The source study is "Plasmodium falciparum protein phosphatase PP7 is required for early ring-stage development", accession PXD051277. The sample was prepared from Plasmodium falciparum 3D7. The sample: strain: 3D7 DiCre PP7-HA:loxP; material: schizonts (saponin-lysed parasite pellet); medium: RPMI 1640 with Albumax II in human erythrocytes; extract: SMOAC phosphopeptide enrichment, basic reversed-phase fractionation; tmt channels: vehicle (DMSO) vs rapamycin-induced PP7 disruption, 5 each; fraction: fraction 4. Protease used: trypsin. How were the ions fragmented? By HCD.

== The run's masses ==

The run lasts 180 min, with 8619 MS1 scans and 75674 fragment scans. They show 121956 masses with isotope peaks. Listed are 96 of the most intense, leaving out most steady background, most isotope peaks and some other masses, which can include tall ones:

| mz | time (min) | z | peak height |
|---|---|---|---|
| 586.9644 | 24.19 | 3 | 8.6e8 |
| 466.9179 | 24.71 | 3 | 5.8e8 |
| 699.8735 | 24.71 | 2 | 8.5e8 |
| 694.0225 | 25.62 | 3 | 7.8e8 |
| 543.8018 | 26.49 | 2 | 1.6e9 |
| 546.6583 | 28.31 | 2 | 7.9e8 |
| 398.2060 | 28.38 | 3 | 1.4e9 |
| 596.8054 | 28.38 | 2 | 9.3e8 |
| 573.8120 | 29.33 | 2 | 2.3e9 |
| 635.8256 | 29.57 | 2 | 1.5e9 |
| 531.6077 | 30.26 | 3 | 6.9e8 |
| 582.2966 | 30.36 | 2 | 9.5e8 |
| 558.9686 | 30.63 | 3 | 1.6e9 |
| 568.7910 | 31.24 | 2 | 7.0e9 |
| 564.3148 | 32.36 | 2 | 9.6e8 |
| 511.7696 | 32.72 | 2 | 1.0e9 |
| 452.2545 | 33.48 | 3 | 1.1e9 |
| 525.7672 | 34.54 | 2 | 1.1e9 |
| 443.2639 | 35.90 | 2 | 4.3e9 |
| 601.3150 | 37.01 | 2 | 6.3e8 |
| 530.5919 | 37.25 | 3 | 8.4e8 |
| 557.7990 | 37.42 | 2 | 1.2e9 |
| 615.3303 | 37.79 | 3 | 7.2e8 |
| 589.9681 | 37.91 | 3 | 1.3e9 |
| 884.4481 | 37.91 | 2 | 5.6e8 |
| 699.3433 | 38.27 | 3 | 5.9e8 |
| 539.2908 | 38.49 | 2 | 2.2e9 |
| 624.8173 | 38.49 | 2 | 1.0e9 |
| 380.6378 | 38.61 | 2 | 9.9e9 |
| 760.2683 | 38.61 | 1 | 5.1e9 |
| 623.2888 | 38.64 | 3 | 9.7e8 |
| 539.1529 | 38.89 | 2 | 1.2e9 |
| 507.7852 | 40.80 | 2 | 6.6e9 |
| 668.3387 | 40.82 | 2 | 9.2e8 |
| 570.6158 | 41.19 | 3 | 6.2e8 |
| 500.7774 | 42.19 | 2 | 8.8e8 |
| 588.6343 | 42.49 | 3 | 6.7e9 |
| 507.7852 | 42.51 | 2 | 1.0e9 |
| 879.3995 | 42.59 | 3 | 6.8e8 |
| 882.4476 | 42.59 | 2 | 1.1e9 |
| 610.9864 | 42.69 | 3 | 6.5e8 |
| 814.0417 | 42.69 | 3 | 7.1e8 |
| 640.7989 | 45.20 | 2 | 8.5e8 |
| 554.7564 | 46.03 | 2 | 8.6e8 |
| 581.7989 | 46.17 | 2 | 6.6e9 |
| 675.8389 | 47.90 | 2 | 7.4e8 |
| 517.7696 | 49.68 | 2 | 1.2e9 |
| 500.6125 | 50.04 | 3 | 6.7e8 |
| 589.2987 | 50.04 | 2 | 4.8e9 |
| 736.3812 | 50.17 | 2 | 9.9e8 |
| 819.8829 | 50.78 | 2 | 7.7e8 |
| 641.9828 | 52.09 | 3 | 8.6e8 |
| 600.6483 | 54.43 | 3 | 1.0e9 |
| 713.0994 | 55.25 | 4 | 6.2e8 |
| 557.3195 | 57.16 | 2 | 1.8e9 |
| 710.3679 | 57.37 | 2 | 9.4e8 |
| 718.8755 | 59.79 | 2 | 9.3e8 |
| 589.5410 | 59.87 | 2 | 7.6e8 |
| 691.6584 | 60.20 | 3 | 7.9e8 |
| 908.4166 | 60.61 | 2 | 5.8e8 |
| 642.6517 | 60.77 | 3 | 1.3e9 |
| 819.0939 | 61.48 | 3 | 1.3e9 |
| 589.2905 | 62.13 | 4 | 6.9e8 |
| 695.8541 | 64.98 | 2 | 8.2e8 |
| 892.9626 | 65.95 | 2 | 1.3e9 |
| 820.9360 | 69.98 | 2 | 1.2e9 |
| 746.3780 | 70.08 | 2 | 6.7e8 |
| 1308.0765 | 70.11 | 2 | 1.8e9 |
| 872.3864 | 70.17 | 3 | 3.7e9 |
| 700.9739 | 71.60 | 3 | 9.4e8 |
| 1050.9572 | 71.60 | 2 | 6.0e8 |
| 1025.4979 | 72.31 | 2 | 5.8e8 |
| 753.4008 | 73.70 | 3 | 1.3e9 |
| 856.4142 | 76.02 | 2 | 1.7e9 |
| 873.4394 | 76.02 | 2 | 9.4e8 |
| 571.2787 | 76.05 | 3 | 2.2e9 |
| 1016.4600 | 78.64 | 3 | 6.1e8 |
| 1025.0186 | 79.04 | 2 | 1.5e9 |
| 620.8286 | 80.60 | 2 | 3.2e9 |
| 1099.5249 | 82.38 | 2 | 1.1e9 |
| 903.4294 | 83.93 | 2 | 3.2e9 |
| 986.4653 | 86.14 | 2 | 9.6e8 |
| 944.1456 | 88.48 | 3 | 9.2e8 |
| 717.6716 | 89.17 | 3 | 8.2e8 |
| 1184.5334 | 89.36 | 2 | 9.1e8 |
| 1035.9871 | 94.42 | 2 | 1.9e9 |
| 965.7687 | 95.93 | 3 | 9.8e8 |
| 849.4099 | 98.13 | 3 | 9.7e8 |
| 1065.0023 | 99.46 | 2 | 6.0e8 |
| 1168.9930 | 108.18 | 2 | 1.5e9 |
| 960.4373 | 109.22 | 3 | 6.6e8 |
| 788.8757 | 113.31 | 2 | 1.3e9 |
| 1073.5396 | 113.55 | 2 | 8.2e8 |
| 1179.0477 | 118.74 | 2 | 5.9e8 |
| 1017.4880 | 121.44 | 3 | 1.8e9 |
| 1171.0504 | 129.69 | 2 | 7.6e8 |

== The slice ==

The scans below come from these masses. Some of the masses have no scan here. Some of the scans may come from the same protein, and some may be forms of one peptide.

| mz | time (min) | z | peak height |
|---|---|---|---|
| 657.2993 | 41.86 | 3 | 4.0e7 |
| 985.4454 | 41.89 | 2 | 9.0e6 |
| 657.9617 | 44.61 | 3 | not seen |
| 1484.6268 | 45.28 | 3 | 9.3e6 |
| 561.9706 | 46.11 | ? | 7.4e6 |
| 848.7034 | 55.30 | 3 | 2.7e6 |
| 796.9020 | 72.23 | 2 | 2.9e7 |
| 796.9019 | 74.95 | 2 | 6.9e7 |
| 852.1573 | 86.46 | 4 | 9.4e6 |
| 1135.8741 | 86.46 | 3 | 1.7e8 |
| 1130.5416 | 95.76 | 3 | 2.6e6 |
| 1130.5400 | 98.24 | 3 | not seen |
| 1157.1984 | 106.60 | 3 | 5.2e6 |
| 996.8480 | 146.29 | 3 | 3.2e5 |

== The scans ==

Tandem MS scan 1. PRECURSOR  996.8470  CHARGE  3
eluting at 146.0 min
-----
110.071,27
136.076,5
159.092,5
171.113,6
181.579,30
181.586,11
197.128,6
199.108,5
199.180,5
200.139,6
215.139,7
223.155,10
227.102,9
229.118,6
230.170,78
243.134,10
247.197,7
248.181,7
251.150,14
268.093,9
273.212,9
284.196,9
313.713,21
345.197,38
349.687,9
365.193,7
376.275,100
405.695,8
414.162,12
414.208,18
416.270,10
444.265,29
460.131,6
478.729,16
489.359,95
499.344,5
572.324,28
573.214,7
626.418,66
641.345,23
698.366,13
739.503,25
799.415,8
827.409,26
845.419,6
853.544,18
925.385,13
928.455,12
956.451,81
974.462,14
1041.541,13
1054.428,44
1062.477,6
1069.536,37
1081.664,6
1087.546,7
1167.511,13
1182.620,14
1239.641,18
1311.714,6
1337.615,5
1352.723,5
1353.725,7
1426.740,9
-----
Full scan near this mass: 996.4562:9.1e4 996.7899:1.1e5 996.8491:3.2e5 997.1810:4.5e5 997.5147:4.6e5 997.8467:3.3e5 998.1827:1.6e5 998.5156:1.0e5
Labelled peaks: 110.071 [imm H], 171.113 [IG internal], 215.139 [EI-CO internal], 223.155 [LH-CO internal], 229.118 [ID internal], 230.170 [cleaved tag], 243.134 [EI internal], 251.150 [LH internal], 284.196 [IIG internal], 313.713 [y3(2+)], 345.197 [b1], 365.193 [NLH internal], 376.275 [y1], 416.270 [a2], 444.265 [b2], 460.131 [DDDN internal], 489.359 [y2], 572.324 [b3], 626.418 [y3], 641.345 [b4-H3PO4], 698.366 [b5-H3PO4], 739.503 [y4], 827.409 [b6-H3PO4], 853.544 [y5], 925.385 [b6], 956.451 [b7-H3PO4], 1054.428 [b7], 1069.536 [b8-H3PO4], 1167.511 [b8], 1182.620 [b9-H3PO4], 1239.641 [b10-H3PO4], 1337.615 [b10], 1352.723 [b11-H3PO4], 1353.725 [b11-H3PO4 13C]
Peptide call: [TMT6plex]-DVQS[Phospho]GEEIIGLIDDDNINLHLK[TMT6plex]
How sure: 99%
Next best: none

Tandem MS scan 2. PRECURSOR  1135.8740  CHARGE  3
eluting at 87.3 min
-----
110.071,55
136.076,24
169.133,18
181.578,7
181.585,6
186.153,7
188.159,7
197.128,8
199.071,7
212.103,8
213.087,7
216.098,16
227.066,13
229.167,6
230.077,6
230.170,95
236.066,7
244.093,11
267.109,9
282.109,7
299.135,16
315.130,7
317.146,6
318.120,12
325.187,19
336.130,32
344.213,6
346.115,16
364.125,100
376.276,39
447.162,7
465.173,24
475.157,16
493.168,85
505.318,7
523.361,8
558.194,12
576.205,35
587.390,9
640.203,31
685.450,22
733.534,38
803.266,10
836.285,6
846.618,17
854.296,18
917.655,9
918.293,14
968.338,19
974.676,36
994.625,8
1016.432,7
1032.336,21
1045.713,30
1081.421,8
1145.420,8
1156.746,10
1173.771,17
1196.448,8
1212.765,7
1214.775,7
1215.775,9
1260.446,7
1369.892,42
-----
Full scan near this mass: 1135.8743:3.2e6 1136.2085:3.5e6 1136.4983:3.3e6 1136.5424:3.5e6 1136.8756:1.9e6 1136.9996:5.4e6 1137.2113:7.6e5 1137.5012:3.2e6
Labelled peaks: 110.071 [imm H], 136.076 [imm Y], 169.133 [PV-CO internal], 197.128 [PV internal], 216.098 [SQ internal], 227.066 [b2-H3PO4], 230.077 [DN internal], 230.170 [cleaved tag], 244.093 [DAG internal], 267.109 [HE internal], 299.135 [SQT-H2O internal], 315.130 [DAGA internal], 317.146 [SQT internal], 325.187 [PVQ internal], 364.125 [b3-H3PO4], 376.276 [y1], 493.168 [b4-H3PO4], 523.361 [y6(2+)], 587.390 [y7(2+)], 640.203 [b5-H3PO4], 685.450 [y9(2+)], 733.534 [y2], 803.266 [b6-H3PO4], 846.618 [y3], 917.655 [y4], 918.293 [b7-H3PO4], 974.676 [y5], 1032.336 [b8-H3PO4], 1045.713 [y6], 1145.420 [b9-H3PO4], 1156.746 [y7-NH3], 1173.771 [y7], 1260.446 [b10-H3PO4], 1369.892 [y9]
Peptide call: [Acetyl]-S[Phospho]DHEM[Oxidation]YDNIDAGASQTYPVQAGAIK[TMT6plex]K[TMT6plex]
How sure: 99%
Next best: none

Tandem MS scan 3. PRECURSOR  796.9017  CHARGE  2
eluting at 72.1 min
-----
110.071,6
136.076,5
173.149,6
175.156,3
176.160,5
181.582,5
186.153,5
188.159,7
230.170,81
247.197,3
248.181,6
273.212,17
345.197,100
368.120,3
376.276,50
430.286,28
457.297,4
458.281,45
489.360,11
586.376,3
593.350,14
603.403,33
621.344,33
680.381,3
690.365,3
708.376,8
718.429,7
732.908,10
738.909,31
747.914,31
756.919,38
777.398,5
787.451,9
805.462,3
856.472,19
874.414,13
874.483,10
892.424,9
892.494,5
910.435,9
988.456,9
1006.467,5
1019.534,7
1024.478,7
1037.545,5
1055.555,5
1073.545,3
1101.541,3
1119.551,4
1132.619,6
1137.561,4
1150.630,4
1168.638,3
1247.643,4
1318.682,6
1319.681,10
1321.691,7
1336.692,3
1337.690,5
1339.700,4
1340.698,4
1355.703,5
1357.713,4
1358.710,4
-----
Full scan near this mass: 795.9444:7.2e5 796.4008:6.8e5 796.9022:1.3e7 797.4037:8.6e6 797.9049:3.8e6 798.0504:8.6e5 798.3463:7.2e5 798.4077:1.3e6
Labelled peaks: 136.076 [imm Y], 230.170 [cleaved tag], 345.197 [b1], 376.276 [y1], 430.286 [a2], 458.281 [b2], 489.360 [y2], 586.376 [y3-NH3], 593.350 [a3], 603.403 [y3], 621.344 [b3], 680.381 [a4], 690.365 [b4-H2O], 708.376 [b4], 718.429 [y4], 747.914 [precursor-H3PO4(2+)], 777.398 [b5-H3PO4], 787.451 [y5-H3PO4], 874.483 [y6-H3PO4], 892.424 [b6-H3PO4], 1006.467 [b7-H3PO4], 1037.545 [y7-H3PO4], 1119.551 [b8-H3PO4], 1150.630 [y8-H3PO4]
Peptide call: [TMT6plex]-DIYSS[Phospho]DNIK[TMT6plex]
How sure: 90%
Next best: [TMT6plex]-DIYS[Phospho]SDNIK[TMT6plex] (prob. 10%)

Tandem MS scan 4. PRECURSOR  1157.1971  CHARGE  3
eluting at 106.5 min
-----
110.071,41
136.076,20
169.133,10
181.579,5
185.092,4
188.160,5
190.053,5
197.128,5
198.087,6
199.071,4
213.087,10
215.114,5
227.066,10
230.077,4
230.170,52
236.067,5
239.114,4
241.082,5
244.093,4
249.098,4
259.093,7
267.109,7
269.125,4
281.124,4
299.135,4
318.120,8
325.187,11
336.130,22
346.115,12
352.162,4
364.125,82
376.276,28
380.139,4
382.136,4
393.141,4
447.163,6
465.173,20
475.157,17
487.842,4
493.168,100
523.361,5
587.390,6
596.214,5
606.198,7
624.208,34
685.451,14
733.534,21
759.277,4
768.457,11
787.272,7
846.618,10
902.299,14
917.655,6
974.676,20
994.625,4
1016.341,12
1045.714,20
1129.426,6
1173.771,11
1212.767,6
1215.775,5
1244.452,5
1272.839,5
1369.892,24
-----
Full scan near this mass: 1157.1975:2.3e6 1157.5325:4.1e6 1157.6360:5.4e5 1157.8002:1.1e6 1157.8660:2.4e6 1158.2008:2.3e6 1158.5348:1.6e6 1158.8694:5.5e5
Labelled peaks: 110.071 [imm H], 136.076 [imm Y], 169.133 [PV-CO internal], 197.128 [PV internal], 227.066 [b2-H3PO4], 230.077 [DN internal], 230.170 [cleaved tag], 239.114 [HE-CO internal], 244.093 [DAG internal], 249.098 [HE-H2O internal], 267.109 [HE internal], 325.187 [PVQ internal], 364.125 [b3-H3PO4], 376.276 [y1], 382.136 [DHE internal], 393.141 [YDN internal], 487.842 [y5(2+)], 493.168 [b4-H3PO4], 523.361 [y6(2+)], 587.390 [y7(2+)], 624.208 [b5-H3PO4], 685.451 [y9(2+)], 733.534 [y2], 787.272 [b6-H3PO4], 846.618 [y3], 902.299 [b7-H3PO4], 917.655 [y4], 974.676 [y5], 1016.341 [b8-H3PO4], 1045.714 [y6], 1129.426 [b9-H3PO4], 1173.771 [y7], 1244.452 [b10-H3PO4], 1272.839 [y8], 1369.892 [y9]
Peptide call: [Acetyl]-S[Phospho]DHEMYDNIDAGAS[Phospho]QTYPVQAGAIK[TMT6plex]K[TMT6plex]
How sure: 45%
Next best: [Acetyl]-S[Phospho]DHEMYDNIDAGASQTY[Phospho]PVQAGAIK[TMT6plex]K[TMT6plex] (prob. 30%); [Acetyl]-S[Phospho]DHEMYDNIDAGASQT[Phospho]YPVQAGAIK[TMT6plex]K[TMT6plex] (prob. 25%)

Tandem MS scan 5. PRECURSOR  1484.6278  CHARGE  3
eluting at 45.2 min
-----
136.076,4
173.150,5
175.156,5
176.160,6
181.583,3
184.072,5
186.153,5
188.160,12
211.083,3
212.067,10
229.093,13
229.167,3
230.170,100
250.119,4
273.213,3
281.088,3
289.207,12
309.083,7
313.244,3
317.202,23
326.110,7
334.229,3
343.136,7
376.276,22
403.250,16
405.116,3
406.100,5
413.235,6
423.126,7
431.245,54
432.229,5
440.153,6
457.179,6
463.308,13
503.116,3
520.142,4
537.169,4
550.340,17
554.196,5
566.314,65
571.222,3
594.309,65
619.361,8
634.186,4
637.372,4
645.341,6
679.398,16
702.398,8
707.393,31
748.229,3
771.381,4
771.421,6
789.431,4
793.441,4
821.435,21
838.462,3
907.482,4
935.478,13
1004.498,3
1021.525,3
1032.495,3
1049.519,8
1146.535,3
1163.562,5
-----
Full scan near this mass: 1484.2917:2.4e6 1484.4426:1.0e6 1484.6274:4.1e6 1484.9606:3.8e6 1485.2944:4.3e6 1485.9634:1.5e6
Labelled peaks: none made
Peptide call: no reliable match

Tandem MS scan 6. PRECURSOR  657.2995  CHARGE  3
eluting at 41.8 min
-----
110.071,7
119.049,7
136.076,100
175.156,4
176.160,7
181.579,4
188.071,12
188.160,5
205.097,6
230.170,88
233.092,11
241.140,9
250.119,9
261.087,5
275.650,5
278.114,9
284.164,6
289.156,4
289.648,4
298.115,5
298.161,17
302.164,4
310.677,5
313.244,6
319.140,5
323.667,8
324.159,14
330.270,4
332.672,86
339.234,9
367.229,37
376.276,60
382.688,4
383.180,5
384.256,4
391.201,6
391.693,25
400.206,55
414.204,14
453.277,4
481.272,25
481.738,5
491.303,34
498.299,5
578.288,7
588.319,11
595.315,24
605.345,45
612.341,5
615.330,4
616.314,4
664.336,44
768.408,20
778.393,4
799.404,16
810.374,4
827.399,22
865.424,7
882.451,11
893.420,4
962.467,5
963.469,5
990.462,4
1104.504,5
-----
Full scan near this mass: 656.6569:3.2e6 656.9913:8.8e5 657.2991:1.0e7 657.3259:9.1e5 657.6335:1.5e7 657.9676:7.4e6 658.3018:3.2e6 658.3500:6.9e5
Labelled peaks: 110.071 [imm H], 136.076 [imm Y], 230.170 [cleaved tag], 241.140 [b2(2+)], 250.119 [YN-CO internal], 278.114 [YN internal], 289.156 [b3-H2O(2+)], 289.648 [b3-NH3(2+)], 298.161 [b3(2+)], 332.672 [b4-H3PO4(2+)], 339.234 [a1], 367.229 [b1], 376.276 [y1], 414.204 [b5-H3PO4(2+)], 453.277 [a2], 481.272 [b2], 491.303 [y2], 578.288 [b3-NH3], 588.319 [y3-NH3], 595.315 [b3], 605.345 [y3], 664.336 [b4-H3PO4], 768.408 [y4], 827.399 [b5-H3PO4], 865.424 [y5-NH3], 882.451 [y5], 990.462 [b6-H3PO4], 1104.504 [b7-H3PO4]
Peptide call: [TMT6plex]-HNNS[Phospho]YYNYNDK[TMT6plex]
How sure: 99%
Next best: none

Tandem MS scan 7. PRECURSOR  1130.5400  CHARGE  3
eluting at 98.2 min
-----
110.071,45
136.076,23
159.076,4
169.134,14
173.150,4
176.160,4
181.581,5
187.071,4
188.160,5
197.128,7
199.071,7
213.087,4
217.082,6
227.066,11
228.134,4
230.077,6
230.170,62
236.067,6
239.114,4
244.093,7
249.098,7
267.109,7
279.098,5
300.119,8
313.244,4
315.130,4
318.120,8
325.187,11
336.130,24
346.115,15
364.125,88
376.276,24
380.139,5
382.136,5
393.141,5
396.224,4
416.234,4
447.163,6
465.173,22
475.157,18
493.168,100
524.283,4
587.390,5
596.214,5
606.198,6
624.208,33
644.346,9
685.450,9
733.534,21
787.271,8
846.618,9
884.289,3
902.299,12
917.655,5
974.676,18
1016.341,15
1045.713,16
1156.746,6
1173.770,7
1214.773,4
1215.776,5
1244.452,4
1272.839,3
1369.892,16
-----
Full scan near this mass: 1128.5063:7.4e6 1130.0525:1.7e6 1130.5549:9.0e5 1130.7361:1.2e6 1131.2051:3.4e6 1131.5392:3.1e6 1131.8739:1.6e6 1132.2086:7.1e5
Against scan 2, the neutral mass is about 16.00 Da lighter. Recurring here: that scan's y3, y4, y5, y6, y7, y7(2+), y9 and y9(2+).
Labelled peaks: 110.071 [imm H], 136.076 [imm Y], 159.076 [AS internal], 169.134 [PV-CO internal], 187.071 [DA internal], 197.128 [PV internal], 227.066 [b2-H3PO4], 228.134 [NI internal], 230.077 [DN internal], 230.170 [cleaved tag], 239.114 [HE-CO internal], 244.093 [DAG internal], 249.098 [HE-H2O internal], 267.109 [HE internal], 279.098 [YD internal], 315.130 [DAGA internal], 325.187 [PVQ internal], 364.125 [b3-H3PO4], 376.276 [y1], 382.136 [DHE internal], 393.141 [YDN internal], 396.224 [PVQA internal], 493.168 [b4-H3PO4], 524.283 [PVQAGA internal], 587.390 [y7(2+)], 624.208 [b5-H3PO4], 685.450 [y9(2+)], 733.534 [y2], 787.271 [b6-H3PO4], 846.618 [y3], 902.299 [b7-H3PO4], 917.655 [y4], 974.676 [y5], 1016.341 [b8-H3PO4], 1045.713 [y6], 1156.746 [y7-NH3], 1173.770 [y7], 1244.452 [b10-H3PO4], 1272.839 [y8], 1369.892 [y9]
Peptide call: [Acetyl]-S[Phospho]DHEMYDNIDAGASQTYPVQAGAIK[TMT6plex]K[TMT6plex]
How sure: 98%
Next best: none

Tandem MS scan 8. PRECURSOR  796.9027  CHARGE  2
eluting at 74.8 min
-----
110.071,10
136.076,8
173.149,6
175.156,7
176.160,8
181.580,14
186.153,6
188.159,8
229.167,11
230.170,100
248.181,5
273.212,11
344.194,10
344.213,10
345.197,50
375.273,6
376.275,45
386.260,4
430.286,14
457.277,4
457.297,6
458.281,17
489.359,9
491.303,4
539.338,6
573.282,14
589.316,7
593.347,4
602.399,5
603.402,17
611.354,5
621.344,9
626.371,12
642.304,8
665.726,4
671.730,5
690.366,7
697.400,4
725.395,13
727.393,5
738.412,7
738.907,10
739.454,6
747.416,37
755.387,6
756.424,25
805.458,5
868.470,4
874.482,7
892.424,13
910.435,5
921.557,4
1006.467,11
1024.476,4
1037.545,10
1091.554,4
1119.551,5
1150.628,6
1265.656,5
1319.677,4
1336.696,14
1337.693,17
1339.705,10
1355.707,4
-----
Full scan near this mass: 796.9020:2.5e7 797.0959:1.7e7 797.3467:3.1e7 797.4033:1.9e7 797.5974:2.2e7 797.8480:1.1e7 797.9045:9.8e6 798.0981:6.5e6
The same precursor as scan 3, but 3 min later. A modification may sit on another residue here, which would move the fragments between the two sites. Shared peaks include that scan's b1, b2, b3, y1, y2 and y3.
Labelled peaks: 136.076 [imm Y], 230.170 [cleaved tag], 345.197 [b1], 376.275 [y1], 430.286 [a2], 458.281 [b2], 489.359 [y2], 593.347 [a3], 603.402 [y3], 621.344 [b3], 690.366 [b4-H3PO4], 805.458 [y5], 874.482 [y6-H3PO4], 892.424 [b6-H3PO4], 1006.467 [b7-H3PO4], 1037.545 [y7-H3PO4], 1119.551 [b8-H3PO4], 1150.628 [y8-H3PO4]
Peptide call: [TMT6plex]-DIYS[Phospho]SDNIK[TMT6plex]
How sure: 95%
Next best: none

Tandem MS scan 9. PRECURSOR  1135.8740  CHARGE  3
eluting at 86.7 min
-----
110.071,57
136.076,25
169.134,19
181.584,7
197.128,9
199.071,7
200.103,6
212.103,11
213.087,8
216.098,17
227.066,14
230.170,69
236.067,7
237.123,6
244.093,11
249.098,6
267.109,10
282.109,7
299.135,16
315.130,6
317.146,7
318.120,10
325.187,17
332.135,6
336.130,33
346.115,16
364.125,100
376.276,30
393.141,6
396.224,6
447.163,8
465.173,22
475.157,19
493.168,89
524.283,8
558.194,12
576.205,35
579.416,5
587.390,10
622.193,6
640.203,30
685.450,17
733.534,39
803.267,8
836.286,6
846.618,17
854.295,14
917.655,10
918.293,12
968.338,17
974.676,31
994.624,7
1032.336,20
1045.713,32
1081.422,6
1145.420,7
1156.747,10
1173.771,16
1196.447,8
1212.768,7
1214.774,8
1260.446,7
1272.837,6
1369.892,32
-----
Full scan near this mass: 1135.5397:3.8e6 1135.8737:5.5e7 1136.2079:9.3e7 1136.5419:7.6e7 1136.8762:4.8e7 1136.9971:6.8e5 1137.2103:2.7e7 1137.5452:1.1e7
The same precursor as scan 2. The peaks in common include that scan's y3, y4, y5, y6, y7, y7(2+), y9 and y9(2+).
Labelled peaks: 110.071 [imm H], 136.076 [imm Y], 169.134 [PV-CO internal], 197.128 [PV internal], 200.103 [QA internal], 216.098 [SQ internal], 227.066 [b2-H3PO4], 230.170 [cleaved tag], 244.093 [DAG internal], 249.098 [HE-H2O internal], 267.109 [HE internal], 299.135 [SQT-H2O internal], 315.130 [DAGA internal], 317.146 [SQT internal], 325.187 [PVQ internal], 364.125 [b3-H3PO4], 376.276 [y1], 393.141 [YDN internal], 396.224 [PVQA internal], 493.168 [b4-H3PO4], 524.283 [PVQAGA internal], 587.390 [y7(2+)], 640.203 [b5-H3PO4], 685.450 [y9(2+)], 733.534 [y2], 803.267 [b6-H3PO4], 846.618 [y3], 917.655 [y4], 918.293 [b7-H3PO4], 974.676 [y5], 1032.336 [b8-H3PO4], 1045.713 [y6], 1145.420 [b9-H3PO4], 1156.747 [y7-NH3], 1173.771 [y7], 1260.446 [b10-H3PO4], 1272.837 [y8], 1369.892 [y9]
Peptide call: [Acetyl]-S[Phospho]DHEM[Oxidation]YDNIDAGASQTYPVQAGAIK[TMT6plex]K[TMT6plex]
How sure: 99%
Next best: none

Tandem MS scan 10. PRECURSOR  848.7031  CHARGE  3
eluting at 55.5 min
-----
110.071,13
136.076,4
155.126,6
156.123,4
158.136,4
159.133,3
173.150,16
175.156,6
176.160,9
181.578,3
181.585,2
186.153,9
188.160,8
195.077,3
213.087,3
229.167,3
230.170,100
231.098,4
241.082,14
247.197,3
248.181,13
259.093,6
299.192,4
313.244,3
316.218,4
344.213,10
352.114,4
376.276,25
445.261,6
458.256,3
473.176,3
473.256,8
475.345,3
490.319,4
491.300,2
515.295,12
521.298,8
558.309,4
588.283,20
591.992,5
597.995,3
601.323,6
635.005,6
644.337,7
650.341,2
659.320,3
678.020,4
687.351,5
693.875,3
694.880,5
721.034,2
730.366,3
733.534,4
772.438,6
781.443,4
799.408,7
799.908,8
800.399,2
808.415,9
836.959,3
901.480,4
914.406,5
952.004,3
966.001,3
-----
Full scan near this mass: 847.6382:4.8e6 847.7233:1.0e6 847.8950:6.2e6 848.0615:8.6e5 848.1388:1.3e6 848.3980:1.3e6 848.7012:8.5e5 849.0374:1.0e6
Labelled peaks: none made
Peptide call: no peptide assigned

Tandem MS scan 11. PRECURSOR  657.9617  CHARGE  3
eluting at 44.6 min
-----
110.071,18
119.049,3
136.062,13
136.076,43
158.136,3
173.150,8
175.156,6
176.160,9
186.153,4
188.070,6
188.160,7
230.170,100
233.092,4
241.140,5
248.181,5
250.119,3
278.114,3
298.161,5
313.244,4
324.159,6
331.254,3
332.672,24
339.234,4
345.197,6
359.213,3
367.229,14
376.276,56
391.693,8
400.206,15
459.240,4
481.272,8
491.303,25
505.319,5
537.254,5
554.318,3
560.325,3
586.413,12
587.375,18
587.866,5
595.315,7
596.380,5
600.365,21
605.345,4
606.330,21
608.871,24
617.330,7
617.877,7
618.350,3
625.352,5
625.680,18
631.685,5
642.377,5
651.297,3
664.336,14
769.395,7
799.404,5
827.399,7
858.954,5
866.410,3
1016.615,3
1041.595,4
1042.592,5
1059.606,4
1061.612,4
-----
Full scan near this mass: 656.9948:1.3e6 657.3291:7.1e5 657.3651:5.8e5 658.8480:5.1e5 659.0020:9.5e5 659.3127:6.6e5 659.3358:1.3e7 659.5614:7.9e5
Labelled peaks: 110.071 [imm H], 136.076 [imm Y], 230.170 [cleaved tag], 241.140 [b2(2+)], 298.161 [b3(2+)], 332.672 [b4-H3PO4(2+)], 339.234 [a1], 367.229 [b1], 376.276 [y1], 481.272 [b2], 491.303 [y2], 595.315 [b3], 606.330 [y3], 664.336 [b4-H3PO4], 769.395 [y4], 827.399 [b5-H3PO4], 866.410 [y5-NH3]
Peptide call: [TMT6plex]-HNNS[Phospho]YYNYN[Deamidated]DK[TMT6plex] as its M+1 isotope
How sure: 65%
Next best: none

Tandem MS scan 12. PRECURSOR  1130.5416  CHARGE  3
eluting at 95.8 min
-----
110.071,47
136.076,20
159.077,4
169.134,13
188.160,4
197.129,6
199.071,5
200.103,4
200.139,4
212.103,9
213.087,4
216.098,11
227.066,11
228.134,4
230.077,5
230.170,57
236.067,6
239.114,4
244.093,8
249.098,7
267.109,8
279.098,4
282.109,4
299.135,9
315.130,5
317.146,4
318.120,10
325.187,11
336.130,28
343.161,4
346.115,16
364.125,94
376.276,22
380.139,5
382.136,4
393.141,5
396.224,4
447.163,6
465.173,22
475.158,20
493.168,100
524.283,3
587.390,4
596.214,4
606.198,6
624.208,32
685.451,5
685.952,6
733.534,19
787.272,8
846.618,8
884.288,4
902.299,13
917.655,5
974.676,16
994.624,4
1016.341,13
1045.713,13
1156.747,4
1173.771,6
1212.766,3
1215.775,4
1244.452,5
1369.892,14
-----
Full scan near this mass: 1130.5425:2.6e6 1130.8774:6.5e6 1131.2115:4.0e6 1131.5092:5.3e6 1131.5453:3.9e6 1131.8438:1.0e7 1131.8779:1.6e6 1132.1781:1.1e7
Same precursor as scan 7, but 2 min earlier. Shared peaks include scan 7's y3, y4, y5, y6, y7, y7(2+), y9 and y9(2+).
Labelled peaks: 110.071 [imm H], 136.076 [imm Y], 159.077 [AS internal], 169.134 [PV-CO internal], 197.129 [PV internal], 200.103 [QA internal], 200.139 [NI-CO internal], 216.098 [SQ internal], 227.066 [b2-H3PO4], 228.134 [NI internal], 230.077 [DN internal], 230.170 [cleaved tag], 239.114 [HE-CO internal], 244.093 [DAG internal], 249.098 [HE-H2O internal], 267.109 [HE internal], 279.098 [YD internal], 299.135 [SQT-H2O internal], 315.130 [DAGA internal], 317.146 [SQT internal], 325.187 [PVQ internal], 343.161 [DNI internal], 364.125 [b3-H3PO4], 376.276 [y1], 382.136 [DHE internal], 393.141 [YDN internal], 396.224 [PVQA internal], 493.168 [b4-H3PO4], 524.283 [PVQAGA internal], 587.390 [y7(2+)], 624.208 [b5-H3PO4], 685.451 [y9(2+)], 685.952 [y9(2+) 13C], 733.534 [y2], 787.272 [b6-H3PO4], 846.618 [y3], 902.299 [b7-H3PO4], 917.655 [y4], 974.676 [y5], 1016.341 [b8-H3PO4], 1045.713 [y6], 1156.747 [y7-NH3], 1173.771 [y7], 1244.452 [b10-H3PO4], 1369.892 [y9]
Peptide call: [Acetyl]-S[Phospho]DHEMYDNIDAGASQTYPVQAGAIK[TMT6plex]K[TMT6plex]
How sure: 98%
Next best: none

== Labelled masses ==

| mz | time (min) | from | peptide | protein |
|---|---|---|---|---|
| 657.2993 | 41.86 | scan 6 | [TMT6plex]-HNNS[Phospho]YYNYNDK[TMT6plex] | Protein MAM3, putative (C0H584) |
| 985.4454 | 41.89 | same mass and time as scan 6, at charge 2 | [TMT6plex]-HNNS[Phospho]YYNYNDK[TMT6plex] | Protein MAM3, putative (C0H584) |
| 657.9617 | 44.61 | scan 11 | [TMT6plex]-HNNS[Phospho]YYNYN[Deamidated]DK[TMT6plex] as its M+1 isotope (uncertain) | Protein MAM3, putative (C0H584), if the peptide is right |
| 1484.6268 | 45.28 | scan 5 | unassigned | - |
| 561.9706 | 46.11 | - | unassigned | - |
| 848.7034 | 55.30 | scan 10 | unassigned | - |
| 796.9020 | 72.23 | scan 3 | [TMT6plex]-DIYSS[Phospho]DNIK[TMT6plex] (site uncertain) | Protein MAM3, putative (C0H584) |
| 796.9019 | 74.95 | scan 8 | [TMT6plex]-DIYS[Phospho]SDNIK[TMT6plex] | Protein MAM3, putative (C0H584) |
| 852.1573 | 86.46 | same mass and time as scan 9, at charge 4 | [Acetyl]-S[Phospho]DHEM[Oxidation]YDNIDAGASQTYPVQAGAIK[TMT6plex]K[TMT6plex] | Eukaryotic translation initiation factor 5A (Q8I603) |
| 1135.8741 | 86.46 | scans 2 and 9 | [Acetyl]-S[Phospho]DHEM[Oxidation]YDNIDAGASQTYPVQAGAIK[TMT6plex]K[TMT6plex] | Eukaryotic translation initiation factor 5A (Q8I603) |
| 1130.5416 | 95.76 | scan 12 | [Acetyl]-S[Phospho]DHEMYDNIDAGASQTYPVQAGAIK[TMT6plex]K[TMT6plex] | Eukaryotic translation initiation factor 5A (Q8I603) |
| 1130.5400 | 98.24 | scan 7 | [Acetyl]-S[Phospho]DHEMYDNIDAGASQTYPVQAGAIK[TMT6plex]K[TMT6plex] | Eukaryotic translation initiation factor 5A (Q8I603) |
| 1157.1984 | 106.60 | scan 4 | [Acetyl]-S[Phospho]DHEMYDNIDAGAS[Phospho]QTYPVQAGAIK[TMT6plex]K[TMT6plex] (site uncertain) | Eukaryotic translation initiation factor 5A (Q8I603) |
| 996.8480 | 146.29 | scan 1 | [TMT6plex]-DVQS[Phospho]GEEIIGLIDDDNINLHLK[TMT6plex] | Protein MAM3, putative (C0H584) |

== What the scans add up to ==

- Scans 1, 3, 6 and 8: 3 peptides of Protein MAM3, putative (PF3D7_0932100, C0H584). These scans cover residues 712-744 and 765-773 of its 1274 residues. Scan 11 may belong here too.